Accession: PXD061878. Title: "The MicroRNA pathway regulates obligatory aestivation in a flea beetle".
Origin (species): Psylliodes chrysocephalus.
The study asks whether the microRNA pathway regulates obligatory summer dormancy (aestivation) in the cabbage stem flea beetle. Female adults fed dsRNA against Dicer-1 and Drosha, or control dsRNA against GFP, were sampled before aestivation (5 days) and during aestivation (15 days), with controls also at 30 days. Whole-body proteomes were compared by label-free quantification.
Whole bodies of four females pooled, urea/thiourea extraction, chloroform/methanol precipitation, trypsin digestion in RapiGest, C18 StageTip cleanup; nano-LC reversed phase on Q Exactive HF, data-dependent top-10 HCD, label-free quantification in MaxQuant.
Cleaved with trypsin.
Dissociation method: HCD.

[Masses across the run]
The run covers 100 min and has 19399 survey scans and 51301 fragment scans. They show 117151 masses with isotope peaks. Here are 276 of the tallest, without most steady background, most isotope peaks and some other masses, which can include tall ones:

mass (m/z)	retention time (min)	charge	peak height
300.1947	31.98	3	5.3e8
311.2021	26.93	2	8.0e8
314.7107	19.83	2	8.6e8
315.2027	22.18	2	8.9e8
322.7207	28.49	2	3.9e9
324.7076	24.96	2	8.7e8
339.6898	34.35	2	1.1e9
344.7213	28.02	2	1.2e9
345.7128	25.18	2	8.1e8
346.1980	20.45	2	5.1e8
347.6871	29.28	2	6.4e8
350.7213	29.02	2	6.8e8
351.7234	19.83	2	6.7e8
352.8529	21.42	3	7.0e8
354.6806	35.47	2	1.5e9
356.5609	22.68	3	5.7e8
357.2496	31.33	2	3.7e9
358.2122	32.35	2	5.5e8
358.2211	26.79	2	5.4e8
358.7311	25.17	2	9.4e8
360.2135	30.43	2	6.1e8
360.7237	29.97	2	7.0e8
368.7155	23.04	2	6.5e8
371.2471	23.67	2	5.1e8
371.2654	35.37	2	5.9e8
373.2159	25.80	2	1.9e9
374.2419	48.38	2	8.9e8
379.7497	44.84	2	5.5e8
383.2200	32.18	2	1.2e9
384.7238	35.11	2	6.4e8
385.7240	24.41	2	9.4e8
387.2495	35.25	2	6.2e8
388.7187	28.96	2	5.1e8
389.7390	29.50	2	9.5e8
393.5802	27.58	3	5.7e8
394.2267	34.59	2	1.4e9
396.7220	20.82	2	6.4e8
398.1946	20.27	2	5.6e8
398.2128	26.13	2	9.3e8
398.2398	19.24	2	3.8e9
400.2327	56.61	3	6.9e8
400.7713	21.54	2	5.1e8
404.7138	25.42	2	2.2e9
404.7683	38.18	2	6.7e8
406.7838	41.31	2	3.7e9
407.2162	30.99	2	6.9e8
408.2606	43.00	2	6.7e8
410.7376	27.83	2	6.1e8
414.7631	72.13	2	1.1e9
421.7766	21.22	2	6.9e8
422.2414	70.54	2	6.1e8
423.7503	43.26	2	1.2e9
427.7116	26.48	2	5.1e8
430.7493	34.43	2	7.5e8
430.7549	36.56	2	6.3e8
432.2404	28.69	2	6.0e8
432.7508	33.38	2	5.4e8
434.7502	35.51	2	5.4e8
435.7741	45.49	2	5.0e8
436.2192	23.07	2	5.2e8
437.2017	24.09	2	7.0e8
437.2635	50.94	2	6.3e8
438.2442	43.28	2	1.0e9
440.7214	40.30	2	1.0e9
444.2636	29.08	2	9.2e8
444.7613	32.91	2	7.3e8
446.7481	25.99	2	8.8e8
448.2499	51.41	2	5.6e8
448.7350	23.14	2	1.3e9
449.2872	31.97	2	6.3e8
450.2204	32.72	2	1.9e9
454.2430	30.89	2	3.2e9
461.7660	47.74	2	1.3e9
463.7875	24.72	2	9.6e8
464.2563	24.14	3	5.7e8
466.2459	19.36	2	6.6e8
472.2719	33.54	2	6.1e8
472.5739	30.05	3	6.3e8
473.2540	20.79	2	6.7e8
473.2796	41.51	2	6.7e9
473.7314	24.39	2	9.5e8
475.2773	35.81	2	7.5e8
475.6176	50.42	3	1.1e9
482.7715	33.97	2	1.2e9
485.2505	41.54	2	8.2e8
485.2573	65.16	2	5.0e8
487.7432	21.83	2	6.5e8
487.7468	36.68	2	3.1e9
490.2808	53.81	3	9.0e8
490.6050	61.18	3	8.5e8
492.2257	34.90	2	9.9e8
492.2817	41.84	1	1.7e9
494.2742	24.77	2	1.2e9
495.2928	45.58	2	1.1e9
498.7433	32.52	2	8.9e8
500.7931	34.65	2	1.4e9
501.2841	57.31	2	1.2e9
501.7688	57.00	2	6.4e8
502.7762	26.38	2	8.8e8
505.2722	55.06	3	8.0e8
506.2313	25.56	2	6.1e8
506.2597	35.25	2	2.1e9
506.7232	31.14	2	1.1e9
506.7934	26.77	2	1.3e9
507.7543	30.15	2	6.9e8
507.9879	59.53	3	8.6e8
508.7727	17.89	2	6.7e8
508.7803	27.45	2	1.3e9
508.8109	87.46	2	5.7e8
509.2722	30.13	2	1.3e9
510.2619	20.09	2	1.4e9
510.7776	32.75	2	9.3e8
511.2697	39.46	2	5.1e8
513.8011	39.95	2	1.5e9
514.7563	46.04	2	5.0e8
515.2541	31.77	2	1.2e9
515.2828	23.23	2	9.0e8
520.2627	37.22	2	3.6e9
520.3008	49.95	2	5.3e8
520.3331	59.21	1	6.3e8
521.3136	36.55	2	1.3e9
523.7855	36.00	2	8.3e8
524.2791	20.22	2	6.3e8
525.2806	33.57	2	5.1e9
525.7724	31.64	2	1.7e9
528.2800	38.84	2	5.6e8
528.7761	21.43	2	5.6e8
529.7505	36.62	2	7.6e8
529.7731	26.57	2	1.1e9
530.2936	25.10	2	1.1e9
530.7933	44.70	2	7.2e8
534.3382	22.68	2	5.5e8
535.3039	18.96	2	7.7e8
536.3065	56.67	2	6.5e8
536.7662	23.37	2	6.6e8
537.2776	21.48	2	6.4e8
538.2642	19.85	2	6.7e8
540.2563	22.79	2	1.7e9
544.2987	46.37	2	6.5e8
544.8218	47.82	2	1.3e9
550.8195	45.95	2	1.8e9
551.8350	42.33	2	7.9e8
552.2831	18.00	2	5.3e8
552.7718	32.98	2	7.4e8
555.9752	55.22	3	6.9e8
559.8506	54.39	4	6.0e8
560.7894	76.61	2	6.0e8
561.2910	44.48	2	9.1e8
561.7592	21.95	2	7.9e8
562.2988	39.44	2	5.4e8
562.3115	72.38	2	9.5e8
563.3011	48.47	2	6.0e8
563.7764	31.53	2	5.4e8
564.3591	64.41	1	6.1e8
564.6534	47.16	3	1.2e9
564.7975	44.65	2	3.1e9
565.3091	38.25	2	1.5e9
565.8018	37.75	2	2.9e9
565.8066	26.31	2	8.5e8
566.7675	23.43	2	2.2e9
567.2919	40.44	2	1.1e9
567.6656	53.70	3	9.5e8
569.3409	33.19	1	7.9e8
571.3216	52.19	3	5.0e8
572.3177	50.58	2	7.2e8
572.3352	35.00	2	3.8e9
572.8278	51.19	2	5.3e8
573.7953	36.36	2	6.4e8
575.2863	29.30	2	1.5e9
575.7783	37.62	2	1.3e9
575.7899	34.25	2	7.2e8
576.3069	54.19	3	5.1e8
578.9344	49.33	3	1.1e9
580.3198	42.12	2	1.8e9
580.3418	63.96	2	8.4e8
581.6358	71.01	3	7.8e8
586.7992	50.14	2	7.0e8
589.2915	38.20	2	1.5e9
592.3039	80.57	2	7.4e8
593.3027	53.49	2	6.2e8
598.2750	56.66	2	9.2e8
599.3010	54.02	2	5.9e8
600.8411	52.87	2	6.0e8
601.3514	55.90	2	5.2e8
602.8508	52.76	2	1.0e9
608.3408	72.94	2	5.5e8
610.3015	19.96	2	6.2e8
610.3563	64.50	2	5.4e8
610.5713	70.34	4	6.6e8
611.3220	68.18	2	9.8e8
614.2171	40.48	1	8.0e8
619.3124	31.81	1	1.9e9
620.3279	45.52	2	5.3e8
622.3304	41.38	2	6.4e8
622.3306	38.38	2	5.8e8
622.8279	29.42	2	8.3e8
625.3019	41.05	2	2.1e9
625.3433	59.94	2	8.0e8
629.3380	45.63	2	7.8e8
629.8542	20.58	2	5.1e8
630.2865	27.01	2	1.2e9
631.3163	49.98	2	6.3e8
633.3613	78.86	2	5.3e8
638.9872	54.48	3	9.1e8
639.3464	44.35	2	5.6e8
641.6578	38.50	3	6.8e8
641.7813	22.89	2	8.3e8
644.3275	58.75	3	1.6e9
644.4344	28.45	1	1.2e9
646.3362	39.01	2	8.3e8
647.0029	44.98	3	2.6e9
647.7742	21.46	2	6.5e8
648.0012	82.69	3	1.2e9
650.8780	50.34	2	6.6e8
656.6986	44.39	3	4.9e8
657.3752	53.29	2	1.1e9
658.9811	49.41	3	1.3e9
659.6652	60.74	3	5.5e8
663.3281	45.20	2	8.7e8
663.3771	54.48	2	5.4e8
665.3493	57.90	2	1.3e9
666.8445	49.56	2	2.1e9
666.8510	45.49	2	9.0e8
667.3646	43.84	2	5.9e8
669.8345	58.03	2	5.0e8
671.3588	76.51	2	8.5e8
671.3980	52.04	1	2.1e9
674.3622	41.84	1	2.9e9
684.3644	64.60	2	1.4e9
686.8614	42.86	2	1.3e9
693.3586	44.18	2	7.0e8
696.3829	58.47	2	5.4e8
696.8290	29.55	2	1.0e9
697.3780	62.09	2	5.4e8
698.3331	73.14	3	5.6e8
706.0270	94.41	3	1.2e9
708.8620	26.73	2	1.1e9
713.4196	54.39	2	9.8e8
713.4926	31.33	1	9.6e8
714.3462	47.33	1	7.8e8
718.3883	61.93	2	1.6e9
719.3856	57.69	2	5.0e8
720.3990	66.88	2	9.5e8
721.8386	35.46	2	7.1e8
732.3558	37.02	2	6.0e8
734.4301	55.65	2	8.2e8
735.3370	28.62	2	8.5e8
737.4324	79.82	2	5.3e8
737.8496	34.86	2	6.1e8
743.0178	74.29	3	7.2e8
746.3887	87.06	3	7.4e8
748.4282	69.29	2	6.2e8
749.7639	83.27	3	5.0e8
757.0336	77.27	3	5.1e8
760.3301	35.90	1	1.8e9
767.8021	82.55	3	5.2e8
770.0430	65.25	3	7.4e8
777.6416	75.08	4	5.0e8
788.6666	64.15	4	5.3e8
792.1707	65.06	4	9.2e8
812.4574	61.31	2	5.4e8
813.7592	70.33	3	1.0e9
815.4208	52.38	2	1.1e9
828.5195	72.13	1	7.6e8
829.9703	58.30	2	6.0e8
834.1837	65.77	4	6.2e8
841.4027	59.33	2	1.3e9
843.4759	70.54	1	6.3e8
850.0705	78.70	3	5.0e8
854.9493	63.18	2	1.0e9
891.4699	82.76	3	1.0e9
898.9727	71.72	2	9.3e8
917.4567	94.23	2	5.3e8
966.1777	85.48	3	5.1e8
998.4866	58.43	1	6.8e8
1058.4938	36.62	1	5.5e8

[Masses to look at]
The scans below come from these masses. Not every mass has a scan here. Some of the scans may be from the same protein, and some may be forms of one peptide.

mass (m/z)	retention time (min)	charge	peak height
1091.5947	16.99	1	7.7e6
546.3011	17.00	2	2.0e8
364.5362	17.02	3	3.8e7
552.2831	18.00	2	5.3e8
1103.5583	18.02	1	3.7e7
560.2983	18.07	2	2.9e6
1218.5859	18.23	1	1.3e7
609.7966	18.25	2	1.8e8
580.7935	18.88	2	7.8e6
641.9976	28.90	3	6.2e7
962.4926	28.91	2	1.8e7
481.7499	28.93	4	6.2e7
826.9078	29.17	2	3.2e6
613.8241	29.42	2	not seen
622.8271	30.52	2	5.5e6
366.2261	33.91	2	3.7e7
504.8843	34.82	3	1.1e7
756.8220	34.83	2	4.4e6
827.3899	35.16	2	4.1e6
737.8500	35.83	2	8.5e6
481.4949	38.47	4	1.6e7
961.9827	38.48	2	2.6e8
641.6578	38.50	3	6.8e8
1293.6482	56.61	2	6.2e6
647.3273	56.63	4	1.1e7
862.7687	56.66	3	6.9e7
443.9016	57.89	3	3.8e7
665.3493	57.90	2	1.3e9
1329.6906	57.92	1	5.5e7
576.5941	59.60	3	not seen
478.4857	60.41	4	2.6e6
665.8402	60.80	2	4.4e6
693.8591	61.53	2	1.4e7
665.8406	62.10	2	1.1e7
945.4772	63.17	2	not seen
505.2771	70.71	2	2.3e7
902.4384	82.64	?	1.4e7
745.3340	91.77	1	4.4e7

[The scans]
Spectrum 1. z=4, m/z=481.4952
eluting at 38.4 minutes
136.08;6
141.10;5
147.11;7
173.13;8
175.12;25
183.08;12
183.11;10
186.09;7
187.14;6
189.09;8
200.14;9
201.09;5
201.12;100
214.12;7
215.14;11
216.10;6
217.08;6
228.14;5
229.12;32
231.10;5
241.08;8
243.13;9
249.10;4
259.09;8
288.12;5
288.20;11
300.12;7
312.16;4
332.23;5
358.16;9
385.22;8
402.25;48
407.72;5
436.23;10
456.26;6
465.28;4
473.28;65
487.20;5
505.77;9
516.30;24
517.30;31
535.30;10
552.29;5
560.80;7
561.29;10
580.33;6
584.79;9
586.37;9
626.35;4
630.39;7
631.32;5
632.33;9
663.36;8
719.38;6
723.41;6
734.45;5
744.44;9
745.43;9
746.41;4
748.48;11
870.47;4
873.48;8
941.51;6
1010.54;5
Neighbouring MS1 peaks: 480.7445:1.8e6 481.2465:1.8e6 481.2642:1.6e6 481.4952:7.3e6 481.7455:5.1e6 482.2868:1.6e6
Peak annotations: y1 = 175.12; y2 = 288.20; y3 = 402.25; y4 = 473.28; y5 = 586.37; y7 = 744.44; y8 = 873.48; y9 = 1010.54; y9 2+ = 505.77; y11 2+ = 626.35; b2 = 229.12; b3 = 358.16; b4 = 487.20; y3-NH3 = 385.22; y4-NH3 = 456.26; y10-H2O 2+ = 560.80; y10-NH3 2+ = 561.29; a2 = 201.12; internal-EA-H2O = 183.08; internal-AN = 186.09; internal-TL-CO = 187.14; internal-NI-CO = 200.14; internal-EA = 201.09; internal-TL = 215.14; internal-NI = 228.14; internal-EE-CO = 231.10; internal-EE-H2O = 241.08; internal-LE = 243.13; internal-EE = 259.09; internal-EGT = 288.12
Matches:
1. DLEEANIQHEGTLANLR | almost certain, 99%

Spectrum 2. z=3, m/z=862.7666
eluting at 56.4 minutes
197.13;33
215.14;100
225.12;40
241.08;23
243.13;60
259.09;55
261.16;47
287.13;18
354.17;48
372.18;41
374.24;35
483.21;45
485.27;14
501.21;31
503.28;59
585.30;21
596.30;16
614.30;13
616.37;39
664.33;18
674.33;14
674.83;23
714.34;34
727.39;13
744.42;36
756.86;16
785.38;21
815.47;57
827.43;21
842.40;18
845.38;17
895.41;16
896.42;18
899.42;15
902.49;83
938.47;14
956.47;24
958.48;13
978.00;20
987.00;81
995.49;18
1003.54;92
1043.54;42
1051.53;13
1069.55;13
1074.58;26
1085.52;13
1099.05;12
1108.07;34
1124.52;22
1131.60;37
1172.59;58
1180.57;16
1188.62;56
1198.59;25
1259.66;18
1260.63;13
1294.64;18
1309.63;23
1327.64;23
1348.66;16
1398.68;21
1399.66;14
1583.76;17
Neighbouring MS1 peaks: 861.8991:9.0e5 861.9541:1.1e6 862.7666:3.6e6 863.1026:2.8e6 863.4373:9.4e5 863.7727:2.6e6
Peak annotations: y2 = 261.16; y3 = 374.24; y4 = 503.28; y5 = 616.37; y6 = 744.42; y7 = 815.47; y8 = 902.49; y9 = 1003.54; y10 = 1074.58; y11 = 1131.60; y12 = 1188.62; y13 = 1259.66; y18 2+ = 958.48; y19 2+ = 987.00; y20 2+ = 1043.54; y21 2+ = 1108.07; y22 2+ = 1172.59; b2 = 243.13; b3 = 372.18; b4 = 501.21; b5 = 614.30; b8 = 956.47; b9 = 1069.55; b10 = 1198.59; b11 = 1327.64; b11 2+ = 664.33; b12 = 1398.68; b14 2+ = 756.86; b15 = 1583.76; y4-H2O = 485.27; y6-NH3 = 727.39; y19-H2O 2+ = 978.00; y21-H2O 2+ = 1099.05; b2-H2O = 225.12; b3-H2O = 354.17; b4-H2O = 483.21; b9-H2O = 1051.53; b11-H2O = 1309.63; a2 = 215.14; internal-EE-H2O = 241.08; internal-EE = 259.09; internal-SAQ = 287.13
Matches:
1. ELEELGERLEEAGGATSAQIELNK | almost certain, 99%

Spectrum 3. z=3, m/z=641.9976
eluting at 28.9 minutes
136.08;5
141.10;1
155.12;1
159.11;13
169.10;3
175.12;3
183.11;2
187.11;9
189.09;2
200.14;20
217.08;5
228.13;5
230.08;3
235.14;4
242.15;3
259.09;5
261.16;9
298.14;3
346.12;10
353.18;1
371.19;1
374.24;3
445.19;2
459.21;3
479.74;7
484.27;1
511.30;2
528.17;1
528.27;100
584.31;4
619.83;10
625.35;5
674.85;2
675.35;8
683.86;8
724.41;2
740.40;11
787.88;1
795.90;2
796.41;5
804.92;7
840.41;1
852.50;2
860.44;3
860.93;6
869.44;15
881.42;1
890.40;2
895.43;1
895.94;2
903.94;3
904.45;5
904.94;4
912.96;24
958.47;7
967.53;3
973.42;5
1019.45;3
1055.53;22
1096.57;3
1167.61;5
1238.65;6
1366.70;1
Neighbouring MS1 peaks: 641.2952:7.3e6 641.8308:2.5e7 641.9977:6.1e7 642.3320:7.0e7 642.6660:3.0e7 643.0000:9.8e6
Peak annotations: y2 = 261.16; y3 = 374.24; y4 = 511.30; y5 = 625.35; y6 = 724.41; y7 = 852.50; y8 = 967.53; y8 2+ = 484.27; y9 = 1096.57; y10 = 1167.61; y10 2+ = 584.31; y11 = 1238.65; y11 2+ = 619.83; y12 = 1366.70; y12 2+ = 683.86; y13 2+ = 740.40; y14 2+ = 804.92; y15 2+ = 869.44; y16 2+ = 912.96; b2 = 187.11; b4 = 445.19; y12-H2O 2+ = 674.85; y12-NH3 2+ = 675.35; y14-NH3 2+ = 796.41; y15-H2O 2+ = 860.44; y15-NH3 2+ = 860.93; y16-NH3 2+ = 904.45; b2-H2O = 169.10; b3-H2O = 298.14; a2 = 159.11; internal-SE-CO = 189.09; internal-LN-CO = 200.14; internal-SE = 217.08; internal-LN = 228.13; internal-LQ = 242.15; internal-EE = 259.09; internal-SEE = 346.12; internal-ELQ-H2O = 353.18; internal-ELQ = 371.19; internal-SEEL = 459.21
Matches:
1. VSEELQAAEDKVNHLNK | almost certain, 99%

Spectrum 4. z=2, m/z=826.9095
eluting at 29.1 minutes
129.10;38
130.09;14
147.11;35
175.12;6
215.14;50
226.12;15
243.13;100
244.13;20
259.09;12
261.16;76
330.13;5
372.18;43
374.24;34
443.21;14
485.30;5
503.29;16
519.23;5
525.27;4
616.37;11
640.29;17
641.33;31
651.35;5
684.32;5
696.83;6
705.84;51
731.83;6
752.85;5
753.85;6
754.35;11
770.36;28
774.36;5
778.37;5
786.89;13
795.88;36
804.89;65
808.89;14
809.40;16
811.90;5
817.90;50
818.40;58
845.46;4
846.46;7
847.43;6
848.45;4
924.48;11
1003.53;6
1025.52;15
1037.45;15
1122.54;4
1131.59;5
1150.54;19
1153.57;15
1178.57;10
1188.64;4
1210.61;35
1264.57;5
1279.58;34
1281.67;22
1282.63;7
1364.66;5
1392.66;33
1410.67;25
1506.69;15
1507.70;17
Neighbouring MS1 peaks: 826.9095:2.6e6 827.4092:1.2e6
Peak annotations: none made
Matches: no reliable match

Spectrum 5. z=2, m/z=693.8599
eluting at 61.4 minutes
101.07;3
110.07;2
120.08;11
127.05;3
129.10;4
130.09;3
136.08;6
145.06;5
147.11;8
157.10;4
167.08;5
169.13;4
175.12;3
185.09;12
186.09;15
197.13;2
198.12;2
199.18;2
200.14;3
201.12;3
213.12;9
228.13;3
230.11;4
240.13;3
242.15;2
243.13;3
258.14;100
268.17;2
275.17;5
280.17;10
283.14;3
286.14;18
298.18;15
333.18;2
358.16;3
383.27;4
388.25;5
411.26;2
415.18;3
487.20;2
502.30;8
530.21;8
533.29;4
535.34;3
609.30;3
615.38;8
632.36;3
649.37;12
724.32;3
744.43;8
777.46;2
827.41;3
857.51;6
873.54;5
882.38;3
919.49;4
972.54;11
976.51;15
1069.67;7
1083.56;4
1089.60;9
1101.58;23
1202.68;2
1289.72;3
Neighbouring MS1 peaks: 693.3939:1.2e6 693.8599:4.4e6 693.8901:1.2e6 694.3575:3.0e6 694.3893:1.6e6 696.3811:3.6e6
Peak annotations: y1 = 147.11; y2 = 275.17; y3 = 388.25; y4 = 502.30; y5 = 615.38; y6 = 744.43; y7 = 857.51; y8 = 972.54; y9 = 1101.58; b2 = 286.14; b3 = 415.18; b4 = 530.21; y1-H2O = 129.10; y1-NH3 = 130.09; y9-H2O = 1083.56; a1 = 145.06; a2 = 258.14; internal-LN-CO = 200.14; internal-LN = 228.13; internal-LQ = 242.15; internal-IE = 243.13; internal-IED = 358.16; internal-EDLE = 487.20; Imm-Q = 101.07
Matches:
1. (+57.02)-DIEDLELNLQK | more likely than not, 65%

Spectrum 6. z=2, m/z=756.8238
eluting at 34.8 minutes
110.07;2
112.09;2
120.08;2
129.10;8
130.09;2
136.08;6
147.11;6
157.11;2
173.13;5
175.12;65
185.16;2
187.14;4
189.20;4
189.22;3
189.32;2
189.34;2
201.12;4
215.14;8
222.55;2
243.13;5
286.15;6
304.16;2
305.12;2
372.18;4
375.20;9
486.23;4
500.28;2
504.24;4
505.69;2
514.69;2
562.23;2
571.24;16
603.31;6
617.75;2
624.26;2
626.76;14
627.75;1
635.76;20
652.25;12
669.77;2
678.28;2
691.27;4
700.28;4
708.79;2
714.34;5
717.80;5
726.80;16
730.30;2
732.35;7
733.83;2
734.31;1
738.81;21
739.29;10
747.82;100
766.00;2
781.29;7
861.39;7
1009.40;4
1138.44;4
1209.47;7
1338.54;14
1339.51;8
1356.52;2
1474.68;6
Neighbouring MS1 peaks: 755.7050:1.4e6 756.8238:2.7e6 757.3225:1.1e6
Peak annotations: y1 = 175.12; y2 = 304.16; y3 = 375.20; y4 = 504.24; y5 = 603.31; y6 = 732.35; y7 = 861.39; y8 2+ = 514.69; y9 2+ = 571.24; y10 2+ = 635.76; y11 2+ = 700.28; b2 = 243.13; b3 = 372.18; b5 = 652.25; b6 = 781.29; b8 = 1009.40; b9 = 1138.44; b10 = 1209.47; b11 = 1338.54; y1-H2O = 157.11; y2-H2O = 286.15; y4-H2O = 486.23; y6-H2O = 714.34; y8-H2O 2+ = 505.69; y9-H2O 2+ = 562.23; y10-H2O 2+ = 626.76; y11-H2O 2+ = 691.27; a2 = 215.14; a5 = 624.26; p-H2O 2+ = 747.82; Imm-R-NH3 = 112.09
Matches:
1. IEELEEEVEAER and a calcium ion in place of two protons (+37.947 Da), position not fixed by the fragments | highly likely, 90%

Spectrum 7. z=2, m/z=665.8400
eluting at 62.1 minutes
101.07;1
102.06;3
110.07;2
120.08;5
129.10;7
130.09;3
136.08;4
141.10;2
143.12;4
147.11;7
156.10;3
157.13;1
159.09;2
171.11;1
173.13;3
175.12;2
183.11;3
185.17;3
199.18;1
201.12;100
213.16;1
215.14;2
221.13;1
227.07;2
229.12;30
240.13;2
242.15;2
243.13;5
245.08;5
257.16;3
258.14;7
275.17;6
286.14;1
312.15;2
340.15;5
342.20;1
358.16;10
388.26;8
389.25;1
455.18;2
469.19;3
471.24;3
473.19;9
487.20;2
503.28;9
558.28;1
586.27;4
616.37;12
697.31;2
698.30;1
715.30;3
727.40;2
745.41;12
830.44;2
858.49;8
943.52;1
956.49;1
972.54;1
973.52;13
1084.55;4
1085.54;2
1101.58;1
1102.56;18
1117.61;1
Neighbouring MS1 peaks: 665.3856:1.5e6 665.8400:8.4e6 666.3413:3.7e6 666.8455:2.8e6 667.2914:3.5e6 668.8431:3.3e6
Peak annotations: y1 = 147.11; y2 = 275.17; y3 = 388.26; y4 = 503.28; y5 = 616.37; y6 = 745.41; y7 = 858.49; y8 = 973.52; y9 = 1102.56; b2 = 229.12; b3 = 358.16; b4 = 473.19; b5 = 586.27; y1-H2O = 129.10; y1-NH3 = 130.09; y2-H2O = 257.16; y2-NH3 = 258.14; y6-H2O = 727.40; y8-NH3 = 956.49; y9-H2O = 1084.55; y9-NH3 = 1085.54; b3-H2O = 340.15; b4-H2O = 455.18; b6-H2O = 697.31; a2 = 201.12; a5 = 558.28; internal-IE-CO = 215.14; internal-ED-H2O = 227.07; internal-LQ = 242.15; internal-IE = 243.13; internal-ED = 245.08; internal-LN(+0.98)L = 342.20; internal-IEDL = 471.24; internal-EDLE = 487.20; Imm-Q = 101.07; Imm-E = 102.06
Matches:
1. DIEDLELN(+0.98)LQK | almost certain, 99%

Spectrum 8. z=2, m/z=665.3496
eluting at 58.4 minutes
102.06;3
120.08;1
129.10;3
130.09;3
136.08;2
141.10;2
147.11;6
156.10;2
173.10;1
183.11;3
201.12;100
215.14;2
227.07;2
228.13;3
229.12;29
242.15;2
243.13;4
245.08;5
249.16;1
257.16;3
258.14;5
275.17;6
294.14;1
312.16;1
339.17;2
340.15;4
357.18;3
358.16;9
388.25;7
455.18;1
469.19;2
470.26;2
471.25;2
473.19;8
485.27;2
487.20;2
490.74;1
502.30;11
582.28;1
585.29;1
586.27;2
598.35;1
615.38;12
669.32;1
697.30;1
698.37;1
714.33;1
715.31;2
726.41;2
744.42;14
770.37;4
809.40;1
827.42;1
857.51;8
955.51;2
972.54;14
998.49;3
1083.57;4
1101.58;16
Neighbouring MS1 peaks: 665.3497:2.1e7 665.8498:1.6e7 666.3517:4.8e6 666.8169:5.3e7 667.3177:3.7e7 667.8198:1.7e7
Relative to scan 7, the neutral mass is about 0.98 Da lighter. The peaks in common include scan 7's b2, b3, b4, b5, y1, y2 and y3. Moved by the same mass: that scan's y4 to 502.30, y5 to 615.38, y6 to 744.42, y7 to 857.51, y8 to 972.54.
Peak annotations: y1 = 147.11; y2 = 275.17; y3 = 388.25; y4 = 502.30; y5 = 615.38; y6 = 744.42; y7 = 857.51; y8 = 972.54; y9 = 1101.58; b2 = 229.12; b3 = 358.16; b4 = 473.19; b5 = 586.27; b6 = 715.31; y1-H2O = 129.10; y1-NH3 = 130.09; y2-H2O = 257.16; y2-NH3 = 258.14; y4-NH3 = 485.27; y6-H2O = 726.41; y8-NH3 = 955.51; y9-H2O = 1083.57; b3-H2O = 340.15; b4-H2O = 455.18; b6-H2O = 697.30; a2 = 201.12; internal-IE-CO = 215.14; internal-ED-H2O = 227.07; internal-LN = 228.13; internal-LQ = 242.15; internal-IE = 243.13; internal-ED = 245.08; internal-ELN-H2O = 339.17; internal-ELN = 357.18; internal-LELN = 470.26; internal-IEDL = 471.25; internal-EDLE = 487.20; Imm-E = 102.06
Matches:
1. DIEDLELNLQK | almost certain, 99%

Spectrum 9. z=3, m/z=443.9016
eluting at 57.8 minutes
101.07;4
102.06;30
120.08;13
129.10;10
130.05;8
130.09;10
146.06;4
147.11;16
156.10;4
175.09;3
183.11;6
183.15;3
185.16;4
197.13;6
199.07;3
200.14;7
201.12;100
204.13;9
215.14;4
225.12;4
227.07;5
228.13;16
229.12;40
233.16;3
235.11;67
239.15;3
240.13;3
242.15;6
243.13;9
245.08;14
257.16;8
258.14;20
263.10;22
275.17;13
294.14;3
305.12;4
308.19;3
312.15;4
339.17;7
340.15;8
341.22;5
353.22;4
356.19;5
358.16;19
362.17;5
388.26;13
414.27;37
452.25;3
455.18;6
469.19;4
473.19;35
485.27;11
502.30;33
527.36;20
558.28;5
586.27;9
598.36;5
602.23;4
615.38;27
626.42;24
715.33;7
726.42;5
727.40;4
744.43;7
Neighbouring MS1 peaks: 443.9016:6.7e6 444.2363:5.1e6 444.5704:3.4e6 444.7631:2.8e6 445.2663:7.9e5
The same neutral mass as scan 8, in a different charge state. The peaks in common include scan 8's b4, b5, y1, y2, y3, y4, y5 and y6.
Peak annotations: y1 = 147.11; y2 = 275.17; y3 = 388.26; y4 = 502.30; y5 = 615.38; y5 2+ = 308.19; y6 = 744.43; b2 = 229.12; b3 = 358.16; b4 = 473.19; b5 = 586.27; y1-H2O = 129.10; y1-NH3 = 130.09; y2-H2O = 257.16; y2-NH3 = 258.14; y4-NH3 = 485.27; y5-NH3 = 598.36; y6-H2O = 726.42; y6-NH3 = 727.40; b3-H2O = 340.15; b4-H2O = 455.18; a2 = 201.12; internal-LN-CO = 200.14; internal-IE-CO = 215.14; internal-IE-H2O = 225.12; internal-ED-H2O = 227.07; internal-LN = 228.13; internal-LQ = 242.15; internal-IE = 243.13; internal-ED = 245.08; internal-LNL = 341.22; internal-NLQ = 356.19; Imm-Q = 101.07; Imm-E = 102.06
Matches:
1. DIEDLELNLQK | almost certain, 99%
Probably co-isolated: DFVLPIGK, 2+, precursor 444.76. Ions: y2 = 204.13; b2 = 263.10; b3 = 362.17; y4 = 414.27; y5 = 527.36; y6 = 626.42

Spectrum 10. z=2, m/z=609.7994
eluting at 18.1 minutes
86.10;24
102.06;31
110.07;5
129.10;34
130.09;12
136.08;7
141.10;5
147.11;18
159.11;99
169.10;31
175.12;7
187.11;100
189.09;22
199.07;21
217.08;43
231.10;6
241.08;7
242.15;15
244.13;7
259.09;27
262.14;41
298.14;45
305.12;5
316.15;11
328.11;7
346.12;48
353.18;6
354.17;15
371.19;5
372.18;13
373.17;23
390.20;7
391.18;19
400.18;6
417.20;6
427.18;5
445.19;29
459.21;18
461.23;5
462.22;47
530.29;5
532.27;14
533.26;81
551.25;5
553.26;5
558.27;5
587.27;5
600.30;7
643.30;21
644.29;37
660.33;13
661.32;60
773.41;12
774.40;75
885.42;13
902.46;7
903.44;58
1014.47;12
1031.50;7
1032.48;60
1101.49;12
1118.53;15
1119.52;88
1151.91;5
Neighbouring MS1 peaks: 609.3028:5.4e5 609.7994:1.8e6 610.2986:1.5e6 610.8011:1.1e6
Against scan 3, the neutral mass is about 705.39 Da lighter. The peaks in common include that scan's b2 and b4. Shifted by that mass: that scan's y7 to 147.11 (y1 here), y8 to 262.14 (y2 here), y9 to 391.18 (y3 here), y10 to 462.22 (y4 here), y11 to 533.26 (y5 here).
Peak annotations: y1 = 147.11; y2 = 262.14; y3 = 391.18; y4 = 462.22; y5 = 533.26; y6 = 661.32; y7 = 774.40; y8 = 903.44; y9 = 1032.48; y10 = 1119.52; b2 = 187.11; b3 = 316.15; b4 = 445.19; b5 = 558.27; y1-H2O = 129.10; y1-NH3 = 130.09; y2-H2O = 244.13; y3-H2O = 373.17; y6-H2O = 643.30; y6-NH3 = 644.29; y9-H2O = 1014.47; y10-H2O 2+ = 551.25; b2-H2O = 169.10; b3-H2O = 298.14; b4-H2O = 427.18; a2 = 159.11; a4 = 417.20; internal-SE-CO = 189.09; internal-SE-H2O = 199.07; internal-SE = 217.08; internal-EE-CO = 231.10; internal-EE-H2O = 241.08; internal-LQ = 242.15; internal-EE = 259.09; internal-SEE-H2O = 328.11; internal-SEE = 346.12; internal-ELQ-H2O = 353.18; internal-EEL-H2O = 354.17; internal-ELQ = 371.19; internal-EEL = 372.18; internal-QAAE = 400.18; internal-SEEL = 459.21; Imm-L/I = 86.10; Imm-E = 102.06
Matches:
1. VSEELQAAEDK | almost certain, 99%

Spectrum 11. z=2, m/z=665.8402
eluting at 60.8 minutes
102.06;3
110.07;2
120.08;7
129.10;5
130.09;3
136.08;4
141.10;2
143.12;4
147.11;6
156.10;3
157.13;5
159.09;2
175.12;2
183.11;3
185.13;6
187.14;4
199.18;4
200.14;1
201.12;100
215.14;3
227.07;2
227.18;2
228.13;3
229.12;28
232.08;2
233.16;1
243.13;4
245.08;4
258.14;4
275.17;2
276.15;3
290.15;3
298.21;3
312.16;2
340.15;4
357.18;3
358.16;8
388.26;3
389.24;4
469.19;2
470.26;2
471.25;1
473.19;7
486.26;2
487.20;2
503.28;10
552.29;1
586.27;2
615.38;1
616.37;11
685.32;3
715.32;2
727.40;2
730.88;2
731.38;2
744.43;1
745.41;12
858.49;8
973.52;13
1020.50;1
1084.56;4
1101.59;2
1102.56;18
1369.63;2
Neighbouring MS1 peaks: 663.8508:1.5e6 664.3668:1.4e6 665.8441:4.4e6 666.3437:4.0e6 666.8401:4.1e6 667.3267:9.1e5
The same precursor as scan 7. A modification may sit on another residue here, which would move the fragments between the two sites. Shared peaks include that scan's b5, y1, y4, y5, y6, y7, y8 and y9.
Peak annotations: y1 = 147.11; y2 = 276.15; y3 = 389.24; y4 = 503.28; y5 = 616.37; y6 = 745.41; y7 = 858.49; y8 = 973.52; y9 = 1102.56; b2 = 229.12; b3 = 358.16; b4 = 473.19; b5 = 586.27; b6 = 715.32; y1-H2O = 129.10; y1-NH3 = 130.09; y2-H2O = 258.14; y4-NH3 = 486.26; y6-H2O = 727.40; y9-H2O = 1084.56; b3-H2O = 340.15; a2 = 201.12; internal-LN-CO = 200.14; internal-IE-CO = 215.14; internal-ED-H2O = 227.07; internal-LN = 228.13; internal-IE = 243.13; internal-ED = 245.08; internal-ELN = 357.18; internal-LELN = 470.26; internal-IEDL = 471.25; Imm-E = 102.06
Matches:
1. DIEDLELNLQ(+0.98)K | more likely than not, 65%
2. DIEDLELN(+0.98)LQK | less likely, 35%

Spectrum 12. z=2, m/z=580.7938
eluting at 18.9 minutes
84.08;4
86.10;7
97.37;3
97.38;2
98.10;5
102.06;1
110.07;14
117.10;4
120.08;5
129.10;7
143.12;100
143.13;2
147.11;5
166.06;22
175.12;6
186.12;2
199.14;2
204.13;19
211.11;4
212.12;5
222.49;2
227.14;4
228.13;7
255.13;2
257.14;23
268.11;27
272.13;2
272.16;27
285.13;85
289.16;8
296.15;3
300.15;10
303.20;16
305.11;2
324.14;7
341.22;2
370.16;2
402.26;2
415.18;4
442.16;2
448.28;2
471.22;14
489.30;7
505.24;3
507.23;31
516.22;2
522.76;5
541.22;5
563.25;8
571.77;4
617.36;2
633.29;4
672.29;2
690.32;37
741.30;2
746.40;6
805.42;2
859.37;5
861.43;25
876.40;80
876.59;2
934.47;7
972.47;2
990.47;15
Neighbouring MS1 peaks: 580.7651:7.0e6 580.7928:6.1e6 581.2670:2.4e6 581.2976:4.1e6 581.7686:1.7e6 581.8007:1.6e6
Peak annotations: y1 = 147.11; y2 = 204.13; y3 = 303.20; y4 = 402.26; y5 = 489.30; y6 = 617.36; y7 = 746.40; y8 = 861.43; y9 = 990.47; b2 = 300.15; b3 = 415.18; b5 = 672.29; y1-H2O = 129.10; y2-H2O = 186.12; y9-H2O = 972.47; b6-H2O = 741.30; a1 = 143.12; a2 = 272.16; Imm-K-NH3 = 84.08; Imm-L/I = 86.10; Imm-E = 102.06
Matches:
1. (+57.02)-LEDEQSVVGK | highly likely, 90%

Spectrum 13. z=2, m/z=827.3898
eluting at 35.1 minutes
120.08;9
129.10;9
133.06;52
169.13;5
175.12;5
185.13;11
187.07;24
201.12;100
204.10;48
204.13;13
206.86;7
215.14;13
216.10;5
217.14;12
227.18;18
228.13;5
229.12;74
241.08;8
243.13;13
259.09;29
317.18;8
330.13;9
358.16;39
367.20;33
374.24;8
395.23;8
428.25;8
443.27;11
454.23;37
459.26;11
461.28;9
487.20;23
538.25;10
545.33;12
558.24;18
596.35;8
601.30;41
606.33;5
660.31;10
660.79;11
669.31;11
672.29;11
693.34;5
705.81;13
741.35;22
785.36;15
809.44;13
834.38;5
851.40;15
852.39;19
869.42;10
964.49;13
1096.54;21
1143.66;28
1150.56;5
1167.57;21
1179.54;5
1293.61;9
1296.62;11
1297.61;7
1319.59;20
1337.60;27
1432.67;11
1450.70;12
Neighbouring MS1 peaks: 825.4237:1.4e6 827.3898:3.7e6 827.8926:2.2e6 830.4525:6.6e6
Relative to scan 1, this peptide measures about 269.19 Da lighter. Shared peaks include scan 1's b2, b3 and b4. Shifted by that mass: scan 1's y3 to 133.06 (y1 here), y4 to 204.10 (y2 here), y5 to 317.18 (y3 here), y9 to 741.35 (y7 here).
Peak annotations: y1 = 133.06; y2 = 204.10; y3 = 317.18; y7 = 741.35; y8 = 869.42; y10 = 1096.54; y11 = 1167.57; y12 = 1296.62; b2 = 229.12; b3 = 358.16; b4 = 487.20; b5 = 558.24; b6 = 672.29; b7 = 785.36; b10 = 1179.54; b12 = 1337.60; b12 2+ = 669.31; b13 = 1450.70; y2-NH3 = 187.07; y8-H2O = 851.40; y8-NH3 = 852.39; y9-H2O = 964.49; y11-NH3 = 1150.56; b12-H2O = 1319.59; b12-H2O 2+ = 660.31; b12-NH3 2+ = 660.79; b13-H2O = 1432.67; a2 = 201.12; internal-LA = 185.13; internal-TL = 215.14; internal-NI = 228.13; internal-EE-H2O = 241.08; internal-LE = 243.13; internal-EE = 259.09; internal-EEA = 330.13
Matches:
1. DLEEANIQHEGTLAN | almost certain, 99%

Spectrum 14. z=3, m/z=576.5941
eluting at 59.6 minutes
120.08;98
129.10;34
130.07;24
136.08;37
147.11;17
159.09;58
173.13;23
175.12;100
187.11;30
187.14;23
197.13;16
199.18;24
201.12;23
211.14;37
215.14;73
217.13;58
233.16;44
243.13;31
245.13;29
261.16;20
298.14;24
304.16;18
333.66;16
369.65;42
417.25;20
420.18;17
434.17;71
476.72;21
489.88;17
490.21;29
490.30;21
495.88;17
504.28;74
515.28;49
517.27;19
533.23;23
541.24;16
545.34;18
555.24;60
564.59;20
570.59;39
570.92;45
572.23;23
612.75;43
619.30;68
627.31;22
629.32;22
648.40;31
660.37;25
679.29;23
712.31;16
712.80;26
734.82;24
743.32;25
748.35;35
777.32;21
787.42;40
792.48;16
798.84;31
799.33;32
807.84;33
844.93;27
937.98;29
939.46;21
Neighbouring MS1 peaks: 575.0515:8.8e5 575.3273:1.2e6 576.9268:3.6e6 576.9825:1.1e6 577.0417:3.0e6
Peak annotations: y1 = 175.12; y2 = 304.16; y4 = 504.28; y5 = 619.30; y6 = 748.35; y9 2+ = 572.23; y11 2+ = 679.29; y12 2+ = 743.32; y12 3+ = 495.88; y13 2+ = 807.84; b2 = 243.13; y13-H2O 2+ = 798.84; y13-NH3 2+ = 799.33; a2 = 215.14; p-H2O 3+ = 570.59; p-NH3 3+ = 570.92
Matches:
1. LEQTLDELEDSLER with a calcium ion in place of two protons (+37.947 Da) (unlocalised) | highly likely, 90%

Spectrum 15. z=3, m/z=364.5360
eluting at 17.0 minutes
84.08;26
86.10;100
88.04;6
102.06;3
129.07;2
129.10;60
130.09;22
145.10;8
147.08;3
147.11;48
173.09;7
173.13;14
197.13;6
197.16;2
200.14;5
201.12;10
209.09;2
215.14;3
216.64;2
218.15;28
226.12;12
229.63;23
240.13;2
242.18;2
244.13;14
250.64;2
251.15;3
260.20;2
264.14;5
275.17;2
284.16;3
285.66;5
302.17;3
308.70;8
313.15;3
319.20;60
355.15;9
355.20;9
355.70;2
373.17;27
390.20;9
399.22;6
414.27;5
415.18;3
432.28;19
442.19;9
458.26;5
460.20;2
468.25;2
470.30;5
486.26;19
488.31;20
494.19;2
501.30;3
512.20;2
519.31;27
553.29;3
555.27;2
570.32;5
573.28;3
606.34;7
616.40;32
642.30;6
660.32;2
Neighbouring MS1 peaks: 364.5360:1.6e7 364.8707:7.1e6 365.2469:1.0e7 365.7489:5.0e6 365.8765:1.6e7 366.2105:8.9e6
Peak annotations: y1 = 147.11; y2 = 218.15; y3 = 319.20; y4 = 432.28; y4 2+ = 216.64; y5 = 519.31; y6 = 606.34; b2 = 244.13; b3 = 373.17; b4 = 486.26; b6 = 660.32; y1-H2O = 129.10; y1-NH3 = 130.09; y2-H2O = 200.14; y2-NH3 = 201.12; y3-NH3 = 302.17; y4-H2O = 414.27; y5-H2O = 501.30; y5-H2O 2+ = 251.15; b2-H2O = 226.12; b4-H2O = 468.25; b5-H2O = 555.27; a1 = 88.04; a4 = 458.26; internal-TA-CO = 145.10; internal-TA = 173.09; internal-LT-H2O = 197.13; internal-LT = 215.14; Imm-K-NH3 = 84.08; Imm-L/I = 86.10; Imm-E = 102.06
Matches:
1. DKEISSLTAK | almost certain, 99%

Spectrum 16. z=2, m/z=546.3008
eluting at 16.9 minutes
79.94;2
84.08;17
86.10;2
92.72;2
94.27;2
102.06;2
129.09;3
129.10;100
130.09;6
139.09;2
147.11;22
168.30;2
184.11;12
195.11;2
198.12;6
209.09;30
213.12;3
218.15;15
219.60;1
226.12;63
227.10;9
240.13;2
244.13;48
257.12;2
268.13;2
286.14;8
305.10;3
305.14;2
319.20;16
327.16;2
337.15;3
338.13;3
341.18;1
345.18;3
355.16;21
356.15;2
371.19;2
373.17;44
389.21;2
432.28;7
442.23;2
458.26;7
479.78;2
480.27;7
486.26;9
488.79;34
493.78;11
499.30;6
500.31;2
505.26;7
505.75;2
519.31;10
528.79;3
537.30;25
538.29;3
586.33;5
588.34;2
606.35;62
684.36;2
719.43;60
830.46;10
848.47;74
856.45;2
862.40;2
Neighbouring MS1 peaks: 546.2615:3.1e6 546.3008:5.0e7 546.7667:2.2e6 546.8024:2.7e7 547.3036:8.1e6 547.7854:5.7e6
Same neutral mass as scan 15, at another charge and at about the same time. Shared peaks include scan 15's b3, b4, y1, y2, y3, y4, y5 and y6.
Peak annotations: y1 = 147.11; y2 = 218.15; y3 = 319.20; y4 = 432.28; y5 = 519.31; y6 = 606.35; y7 = 719.43; y8 = 848.47; y9 2+ = 488.79; b2 = 244.13; b3 = 373.17; b4 = 486.26; y1-H2O = 129.10; y1-NH3 = 130.09; y8-H2O = 830.46; y9-H2O 2+ = 479.78; y9-NH3 2+ = 480.27; b2-H2O = 226.12; b2-NH3 = 227.10; b3-H2O = 355.16; a3 = 345.18; a4 = 458.26; internal-SSLT = 389.21; Imm-K-NH3 = 84.08; Imm-L/I = 86.10; Imm-E = 102.06
Matches:
1. DKEISSLTAK | almost certain, 99%

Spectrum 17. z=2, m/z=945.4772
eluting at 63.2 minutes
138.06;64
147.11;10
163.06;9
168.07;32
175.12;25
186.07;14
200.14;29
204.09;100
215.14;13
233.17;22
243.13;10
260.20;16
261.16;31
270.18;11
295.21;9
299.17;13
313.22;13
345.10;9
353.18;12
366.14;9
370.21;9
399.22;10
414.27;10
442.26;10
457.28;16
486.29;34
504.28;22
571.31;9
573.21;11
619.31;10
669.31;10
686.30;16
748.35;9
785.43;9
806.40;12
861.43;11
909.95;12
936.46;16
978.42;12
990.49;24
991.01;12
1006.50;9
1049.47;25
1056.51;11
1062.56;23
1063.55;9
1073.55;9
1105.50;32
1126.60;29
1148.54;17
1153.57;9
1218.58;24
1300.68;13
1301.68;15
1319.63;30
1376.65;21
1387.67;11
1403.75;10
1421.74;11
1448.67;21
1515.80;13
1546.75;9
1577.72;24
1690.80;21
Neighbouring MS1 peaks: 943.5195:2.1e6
Relative to scan 14, this peptide measures about 162.18 Da heavier. Recurring here: scan 14's y1, y4, y5 and y6.
Peak annotations: y1 = 175.12; y4 = 504.28; y5 = 619.31; y6 = 748.35; y7 = 861.43; y9 = 1105.50; y10 = 1218.58; y11 = 1319.63; y12 = 1448.67; y13 = 1577.72; y14 = 1690.80; y15 2+ = 909.95; b2 = 200.14; b3 = 313.22; b4 = 442.26; b5 = 571.31; b7 = 785.43; b3-H2O = 295.21; a4 = 414.27; p-H2O 2+ = 936.46
Matches:
1. AKLEQ(+0.98)TLDELEDSLER | highly likely, 90%

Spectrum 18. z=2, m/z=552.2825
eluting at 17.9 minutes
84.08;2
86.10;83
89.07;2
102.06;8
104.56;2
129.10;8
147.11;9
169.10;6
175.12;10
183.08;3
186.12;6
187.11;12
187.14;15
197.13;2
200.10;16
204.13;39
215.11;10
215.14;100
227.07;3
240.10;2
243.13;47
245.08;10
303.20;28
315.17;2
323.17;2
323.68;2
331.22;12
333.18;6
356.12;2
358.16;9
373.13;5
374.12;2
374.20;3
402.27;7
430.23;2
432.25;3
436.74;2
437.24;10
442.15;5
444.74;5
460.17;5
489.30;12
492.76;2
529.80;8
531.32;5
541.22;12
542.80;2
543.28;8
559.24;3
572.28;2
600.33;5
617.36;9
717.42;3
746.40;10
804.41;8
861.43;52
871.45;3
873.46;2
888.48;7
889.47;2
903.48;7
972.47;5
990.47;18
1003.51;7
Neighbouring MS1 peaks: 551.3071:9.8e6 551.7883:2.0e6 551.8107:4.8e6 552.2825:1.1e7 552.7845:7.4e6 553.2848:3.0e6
Against scan 12, the neutral mass is about 57.02 Da lighter. The peaks in common include scan 12's y2, y3, y4, y5, y6, y7, y8 and y9. Shifted by that mass: scan 12's b2 to 243.13, b3 to 358.16.
Peak annotations: y1 = 147.11; y2 = 204.13; y3 = 303.20; y4 = 402.27; y5 = 489.30; y6 = 617.36; y7 = 746.40; y8 = 861.43; y9 = 990.47; b2 = 243.13; b3 = 358.16; y1-H2O = 129.10; y2-H2O = 186.12; y2-NH3 = 187.11; y6-NH3 = 600.33; y9-H2O = 972.47; a2 = 215.14; internal-ED-H2O = 227.07; internal-ED = 245.08; internal-QSV = 315.17; internal-DEQ = 373.13; internal-EDE = 374.12; internal-DEQS = 460.17; Imm-K-NH3 = 84.08; Imm-L/I = 86.10; Imm-E = 102.06
Matches:
1. LEDEQSVVGK | almost certain, 99%

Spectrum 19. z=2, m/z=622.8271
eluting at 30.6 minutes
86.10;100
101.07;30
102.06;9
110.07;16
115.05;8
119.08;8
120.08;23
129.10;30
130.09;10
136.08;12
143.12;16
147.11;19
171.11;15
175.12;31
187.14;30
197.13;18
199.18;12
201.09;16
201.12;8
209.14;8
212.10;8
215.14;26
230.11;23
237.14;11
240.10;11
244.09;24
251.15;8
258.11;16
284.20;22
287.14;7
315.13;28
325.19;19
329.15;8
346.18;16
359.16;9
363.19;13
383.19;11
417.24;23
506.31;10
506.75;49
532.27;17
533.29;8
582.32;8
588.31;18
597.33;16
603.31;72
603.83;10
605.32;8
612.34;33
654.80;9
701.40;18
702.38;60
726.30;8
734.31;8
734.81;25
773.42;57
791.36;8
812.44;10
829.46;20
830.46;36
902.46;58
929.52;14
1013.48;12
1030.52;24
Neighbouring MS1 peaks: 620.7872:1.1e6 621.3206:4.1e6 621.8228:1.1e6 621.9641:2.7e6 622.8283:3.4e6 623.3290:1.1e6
Peak annotations: y1 = 175.12; y3 = 417.24; y4 = 532.27; y5 = 603.31; y6 = 702.38; y7 = 773.42; y8 = 902.46; y9 = 1030.52; b2 = 215.14; y2-NH3 = 287.14; y9-NH3 = 1013.48; y9-H2O 2+ = 506.75; b2-H2O = 197.13; b3-H2O = 325.19; a2 = 187.14; internal-AV-CO = 143.12; internal-AV = 171.11; internal-EA = 201.09; internal-TQ-H2O = 212.10; internal-TQ = 230.11; internal-QE-H2O = 240.10; internal-QE = 258.11; internal-QEA = 329.15; internal-TQE = 359.16; Imm-L/I = 86.10; Imm-Q = 101.07; Imm-E = 102.06
Matches:
1. LTQEAVADLER | almost certain, 99%

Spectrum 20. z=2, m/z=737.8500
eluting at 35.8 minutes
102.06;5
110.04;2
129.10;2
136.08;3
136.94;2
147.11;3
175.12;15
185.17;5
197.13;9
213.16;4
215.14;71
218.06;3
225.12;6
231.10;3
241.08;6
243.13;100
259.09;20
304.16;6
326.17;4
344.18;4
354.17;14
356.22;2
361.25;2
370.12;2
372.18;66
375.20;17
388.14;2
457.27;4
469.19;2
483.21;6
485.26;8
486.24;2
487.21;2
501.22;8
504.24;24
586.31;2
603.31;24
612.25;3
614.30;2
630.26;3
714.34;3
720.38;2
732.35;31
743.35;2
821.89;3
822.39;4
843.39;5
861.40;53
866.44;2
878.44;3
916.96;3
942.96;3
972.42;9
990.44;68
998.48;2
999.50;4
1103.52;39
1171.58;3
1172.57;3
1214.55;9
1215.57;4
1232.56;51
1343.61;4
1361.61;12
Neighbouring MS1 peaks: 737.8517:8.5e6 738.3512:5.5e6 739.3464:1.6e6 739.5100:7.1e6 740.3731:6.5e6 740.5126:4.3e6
Compared with scan 6, the neutral mass is about 37.95 Da lighter. Shared peaks include scan 6's b3, y1, y2, y3, y4, y5, y6 and y7. Shifted by that mass: scan 6's b5 to 614.30, b6 to 743.35.
Peak annotations: y1 = 175.12; y2 = 304.16; y3 = 375.20; y4 = 504.24; y5 = 603.31; y6 = 732.35; y7 = 861.40; y8 = 990.44; y9 = 1103.52; y10 = 1232.56; y11 = 1361.61; b2 = 243.13; b3 = 372.18; b4 = 485.26; b5 = 614.30; b6 = 743.35; y4-NH3 = 487.21; y6-H2O = 714.34; y7-H2O = 843.39; y8-H2O = 972.42; y10-H2O = 1214.55; b2-H2O = 225.12; b3-H2O = 354.17; a2 = 215.14; a3 = 344.18; a4 = 457.27; a5 = 586.31; internal-EE-CO = 231.10; internal-EE-H2O = 241.08; internal-EE = 259.09; internal-EEE-H2O = 370.12; internal-EEE = 388.14; internal-EELE = 501.22; Imm-E = 102.06
Matches:
1. IEELEEEVEAER | almost certain, 99%

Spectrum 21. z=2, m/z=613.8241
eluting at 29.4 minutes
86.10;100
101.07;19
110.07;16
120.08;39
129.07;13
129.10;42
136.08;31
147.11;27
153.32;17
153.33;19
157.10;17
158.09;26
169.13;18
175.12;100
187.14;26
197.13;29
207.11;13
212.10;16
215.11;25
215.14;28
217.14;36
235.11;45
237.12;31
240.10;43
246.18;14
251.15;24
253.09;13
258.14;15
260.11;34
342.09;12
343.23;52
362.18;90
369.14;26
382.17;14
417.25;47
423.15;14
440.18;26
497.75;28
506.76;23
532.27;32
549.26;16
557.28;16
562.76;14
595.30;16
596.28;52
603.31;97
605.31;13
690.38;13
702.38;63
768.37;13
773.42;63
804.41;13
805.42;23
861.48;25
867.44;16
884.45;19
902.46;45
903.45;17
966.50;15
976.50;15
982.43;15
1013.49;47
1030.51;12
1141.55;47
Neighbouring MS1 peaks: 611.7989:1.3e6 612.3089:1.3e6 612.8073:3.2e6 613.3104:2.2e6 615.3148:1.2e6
Against scan 19, this peptide measures about 18.01 Da lighter. Recurring here: scan 19's y1, y3, y4, y5, y6, y7, y8 and y9. Shifted by that mass: scan 19's b2 to 197.13.
Peak annotations: y1 = 175.12; y3 = 417.25; y4 = 532.27; y5 = 603.31; y6 = 702.38; y7 = 773.42; y8 = 902.46; y9 = 1030.51; y10 2+ = 557.28; b2 = 197.13; y1-NH3 = 158.09; y8-H2O = 884.45; y9-NH3 = 1013.49; y9-H2O 2+ = 506.76; a2 = 169.13; p-NH3 2+ = 605.31; Imm-L/I = 86.10; Imm-Q = 101.07
Matches:
1. LT(-18.01)QEAVADLER | highly likely, 90%

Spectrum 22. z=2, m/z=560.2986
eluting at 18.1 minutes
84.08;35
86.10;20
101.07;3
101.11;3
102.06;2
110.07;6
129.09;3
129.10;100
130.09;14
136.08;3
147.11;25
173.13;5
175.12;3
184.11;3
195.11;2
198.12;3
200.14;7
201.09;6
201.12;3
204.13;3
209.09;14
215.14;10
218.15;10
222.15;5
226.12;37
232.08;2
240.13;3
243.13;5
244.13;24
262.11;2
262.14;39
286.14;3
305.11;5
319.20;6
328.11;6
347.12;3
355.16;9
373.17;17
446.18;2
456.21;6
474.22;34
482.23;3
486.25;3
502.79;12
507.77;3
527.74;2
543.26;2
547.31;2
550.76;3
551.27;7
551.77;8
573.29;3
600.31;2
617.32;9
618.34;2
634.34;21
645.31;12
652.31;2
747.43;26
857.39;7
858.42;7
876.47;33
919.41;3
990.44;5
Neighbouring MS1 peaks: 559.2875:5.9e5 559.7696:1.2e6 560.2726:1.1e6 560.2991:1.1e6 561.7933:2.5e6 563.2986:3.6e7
Compared with scan 16, this peptide measures about 28.00 Da heavier. The peaks in common include scan 16's b2, b3, b4, y1, y2 and y3. Moved by the same mass, divided by the ion's charge: scan 16's y5 to 547.31, y6 to 634.34, y7 to 747.43, y8 to 876.47, y9 2+ to 502.79.
Peak annotations: y1 = 147.11; y2 = 218.15; y3 = 319.20; y5 = 547.31; y6 = 634.34; y7 = 747.43; y8 = 876.47; y9 2+ = 502.79; b2 = 244.13; b3 = 373.17; b4 = 486.25; b5 = 573.29; y1-H2O = 129.10; y1-NH3 = 130.09; y2-H2O = 200.14; y2-NH3 = 201.12; b2-H2O = 226.12; b3-H2O = 355.16; internal-LT = 215.14; internal-EI = 243.13; Imm-K-NH3 = 84.08; Imm-L/I = 86.10; Imm-K = 101.11; Imm-E = 102.06
Matches:
1. DKEISS(+27.99)LTAK | highly likely, 85%

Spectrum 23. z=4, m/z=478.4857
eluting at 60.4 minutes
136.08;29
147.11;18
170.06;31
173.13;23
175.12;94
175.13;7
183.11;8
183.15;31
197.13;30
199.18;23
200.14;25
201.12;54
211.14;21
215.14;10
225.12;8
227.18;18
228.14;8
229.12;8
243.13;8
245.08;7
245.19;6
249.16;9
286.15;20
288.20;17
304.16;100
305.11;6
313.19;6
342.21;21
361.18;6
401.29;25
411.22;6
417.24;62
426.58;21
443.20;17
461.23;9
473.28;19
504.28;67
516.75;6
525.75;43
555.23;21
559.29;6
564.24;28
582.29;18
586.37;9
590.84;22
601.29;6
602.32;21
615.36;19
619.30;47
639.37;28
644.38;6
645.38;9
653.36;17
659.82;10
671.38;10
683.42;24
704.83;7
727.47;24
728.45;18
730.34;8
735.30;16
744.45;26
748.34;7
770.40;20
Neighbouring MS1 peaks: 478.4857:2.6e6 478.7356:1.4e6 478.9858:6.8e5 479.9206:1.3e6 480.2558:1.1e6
Compared with scan 17, the neutral mass is about 20.97 Da heavier. Recurring here: that scan's b2, y1, y4, y5 and y6.
Peak annotations: y1 = 175.12; y2 = 304.16; y3 = 417.24; y4 = 504.28; y5 = 619.30; y6 = 748.34; y9 2+ = 564.24; b2 = 200.14; b6 = 671.38; b8 2+ = 461.23; b9 2+ = 525.75; b10 2+ = 582.29; y2-H2O = 286.15; y5-H2O = 601.29; y6-H2O = 730.34; y9-H2O 2+ = 555.23; b2-NH3 = 183.11; b6-H2O = 653.36; b9-H2O 2+ = 516.75; internal-SL-CO = 173.13; internal-TL-H2O = 197.13; internal-SL = 201.12; internal-TL = 215.14; internal-LE-H2O = 225.12; internal-LE = 243.13; internal-ED = 245.08
Matches:
1. AKLEQTLDELEDSLER plus a sodium ion in place of a proton (+21.982 Da), site not determined | highly likely, 90%

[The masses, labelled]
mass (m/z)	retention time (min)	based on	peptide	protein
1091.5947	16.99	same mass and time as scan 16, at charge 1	DKEISSLTAK	Myosin heavy chain, muscle (A0A9P0CBR1)
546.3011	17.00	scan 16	DKEISSLTAK	Myosin heavy chain, muscle (A0A9P0CBR1)
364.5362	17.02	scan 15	DKEISSLTAK	Myosin heavy chain, muscle (A0A9P0CBR1)
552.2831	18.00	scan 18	LEDEQSVVGK	Myosin heavy chain, muscle (A0A9P0CBR1)
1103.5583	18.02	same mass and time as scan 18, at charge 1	LEDEQSVVGK	Myosin heavy chain, muscle (A0A9P0CBR1)
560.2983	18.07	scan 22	DKEISS(+27.99)LTAK	Myosin heavy chain, muscle (A0A9P0CBR1)
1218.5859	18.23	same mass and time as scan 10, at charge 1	VSEELQAAEDK	Myosin heavy chain, muscle (A0A9P0CBR1)
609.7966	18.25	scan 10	VSEELQAAEDK	Myosin heavy chain, muscle (A0A9P0CBR1)
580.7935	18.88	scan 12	(+57.02)-LEDEQSVVGK	Myosin heavy chain, muscle (A0A9P0CBR1)
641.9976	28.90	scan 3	VSEELQAAEDKVNHLNK	Myosin heavy chain, muscle (A0A9P0CBR1)
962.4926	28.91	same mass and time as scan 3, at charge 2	VSEELQAAEDKVNHLNK	Myosin heavy chain, muscle (A0A9P0CBR1)
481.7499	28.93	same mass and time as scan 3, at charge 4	VSEELQAAEDKVNHLNK	Myosin heavy chain, muscle (A0A9P0CBR1)
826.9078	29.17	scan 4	unknown	-
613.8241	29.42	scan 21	LT(-18.01)QEAVADLER	Myosin heavy chain, muscle (A0A9P0CBR1)
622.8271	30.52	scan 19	LTQEAVADLER	Myosin heavy chain, muscle (A0A9P0CBR1)
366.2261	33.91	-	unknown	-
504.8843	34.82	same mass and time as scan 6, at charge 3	IEELEEEVEAER and a calcium ion in place of two protons (+37.947 Da), position not fixed by the fragments	Myosin heavy chain, muscle (A0A9P0CBR1)
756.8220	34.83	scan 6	IEELEEEVEAER + a calcium ion in place of two protons (+37.947 Da) (site open)	Myosin heavy chain, muscle (A0A9P0CBR1)
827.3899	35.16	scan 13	DLEEANIQHEGTLAN	Myosin heavy chain, muscle (A0A9P0CBR1)
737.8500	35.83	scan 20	IEELEEEVEAER	Myosin heavy chain, muscle (A0A9P0CBR1)
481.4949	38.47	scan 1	DLEEANIQHEGTLANLR	Myosin heavy chain, muscle (A0A9P0CBR1)
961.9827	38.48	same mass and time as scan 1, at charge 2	DLEEANIQHEGTLANLR	Myosin heavy chain, muscle (A0A9P0CBR1)
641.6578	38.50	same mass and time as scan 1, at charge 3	DLEEANIQHEGTLANLR	Myosin heavy chain, muscle (A0A9P0CBR1)
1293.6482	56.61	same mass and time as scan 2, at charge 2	ELEELGERLEEAGGATSAQIELNK	Myosin heavy chain, muscle (A0A9P0CBR1)
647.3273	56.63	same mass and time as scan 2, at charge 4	ELEELGERLEEAGGATSAQIELNK	Myosin heavy chain, muscle (A0A9P0CBR1)
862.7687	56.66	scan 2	ELEELGERLEEAGGATSAQIELNK	Myosin heavy chain, muscle (A0A9P0CBR1)
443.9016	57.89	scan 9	DIEDLELNLQK	Myosin heavy chain, muscle (A0A9P0CBR1)
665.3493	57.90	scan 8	DIEDLELNLQK	Myosin heavy chain, muscle (A0A9P0CBR1)
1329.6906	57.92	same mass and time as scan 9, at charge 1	DIEDLELNLQK	Myosin heavy chain, muscle (A0A9P0CBR1)
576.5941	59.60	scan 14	LEQTLDELEDSLER plus a calcium ion in place of two protons (+37.947 Da), site not determined	Myosin heavy chain, muscle (A0A9P0CBR1)
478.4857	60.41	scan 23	AKLEQTLDELEDSLER, carrying a sodium ion in place of a proton (+21.982 Da) at an undetermined site	Myosin heavy chain, muscle (A0A9P0CBR1)
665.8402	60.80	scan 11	DIEDLELNLQ(+0.98)K (site uncertain)	Myosin heavy chain, muscle (A0A9P0CBR1)
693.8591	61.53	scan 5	(+57.02)-DIEDLELNLQK (uncertain)	Myosin heavy chain, muscle (A0A9P0CBR1), if the peptide is right
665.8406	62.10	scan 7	DIEDLELN(+0.98)LQK	Myosin heavy chain, muscle (A0A9P0CBR1)
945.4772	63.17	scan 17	AKLEQ(+0.98)TLDELEDSLER	Myosin heavy chain, muscle (A0A9P0CBR1)
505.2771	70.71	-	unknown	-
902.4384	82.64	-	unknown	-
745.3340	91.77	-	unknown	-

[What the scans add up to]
- Scans 1, 2, 3, 6, 7, 8, 9, 10, 11, 12, 13, 14, 15, 16, 17, 18, 19, 20, 21, 22 and 23: 12 peptides of Myosin heavy chain, muscle (PSYICH_LOCUS1747, A0A9P0CBR1). These scans cover residues 950-960, 1003-1019, 1022-1037, 1058-1068, 1081-1100, 1112-1123, 1139-1162 and 1174-1190 of its 1962 residues. Scan 5 may belong here too.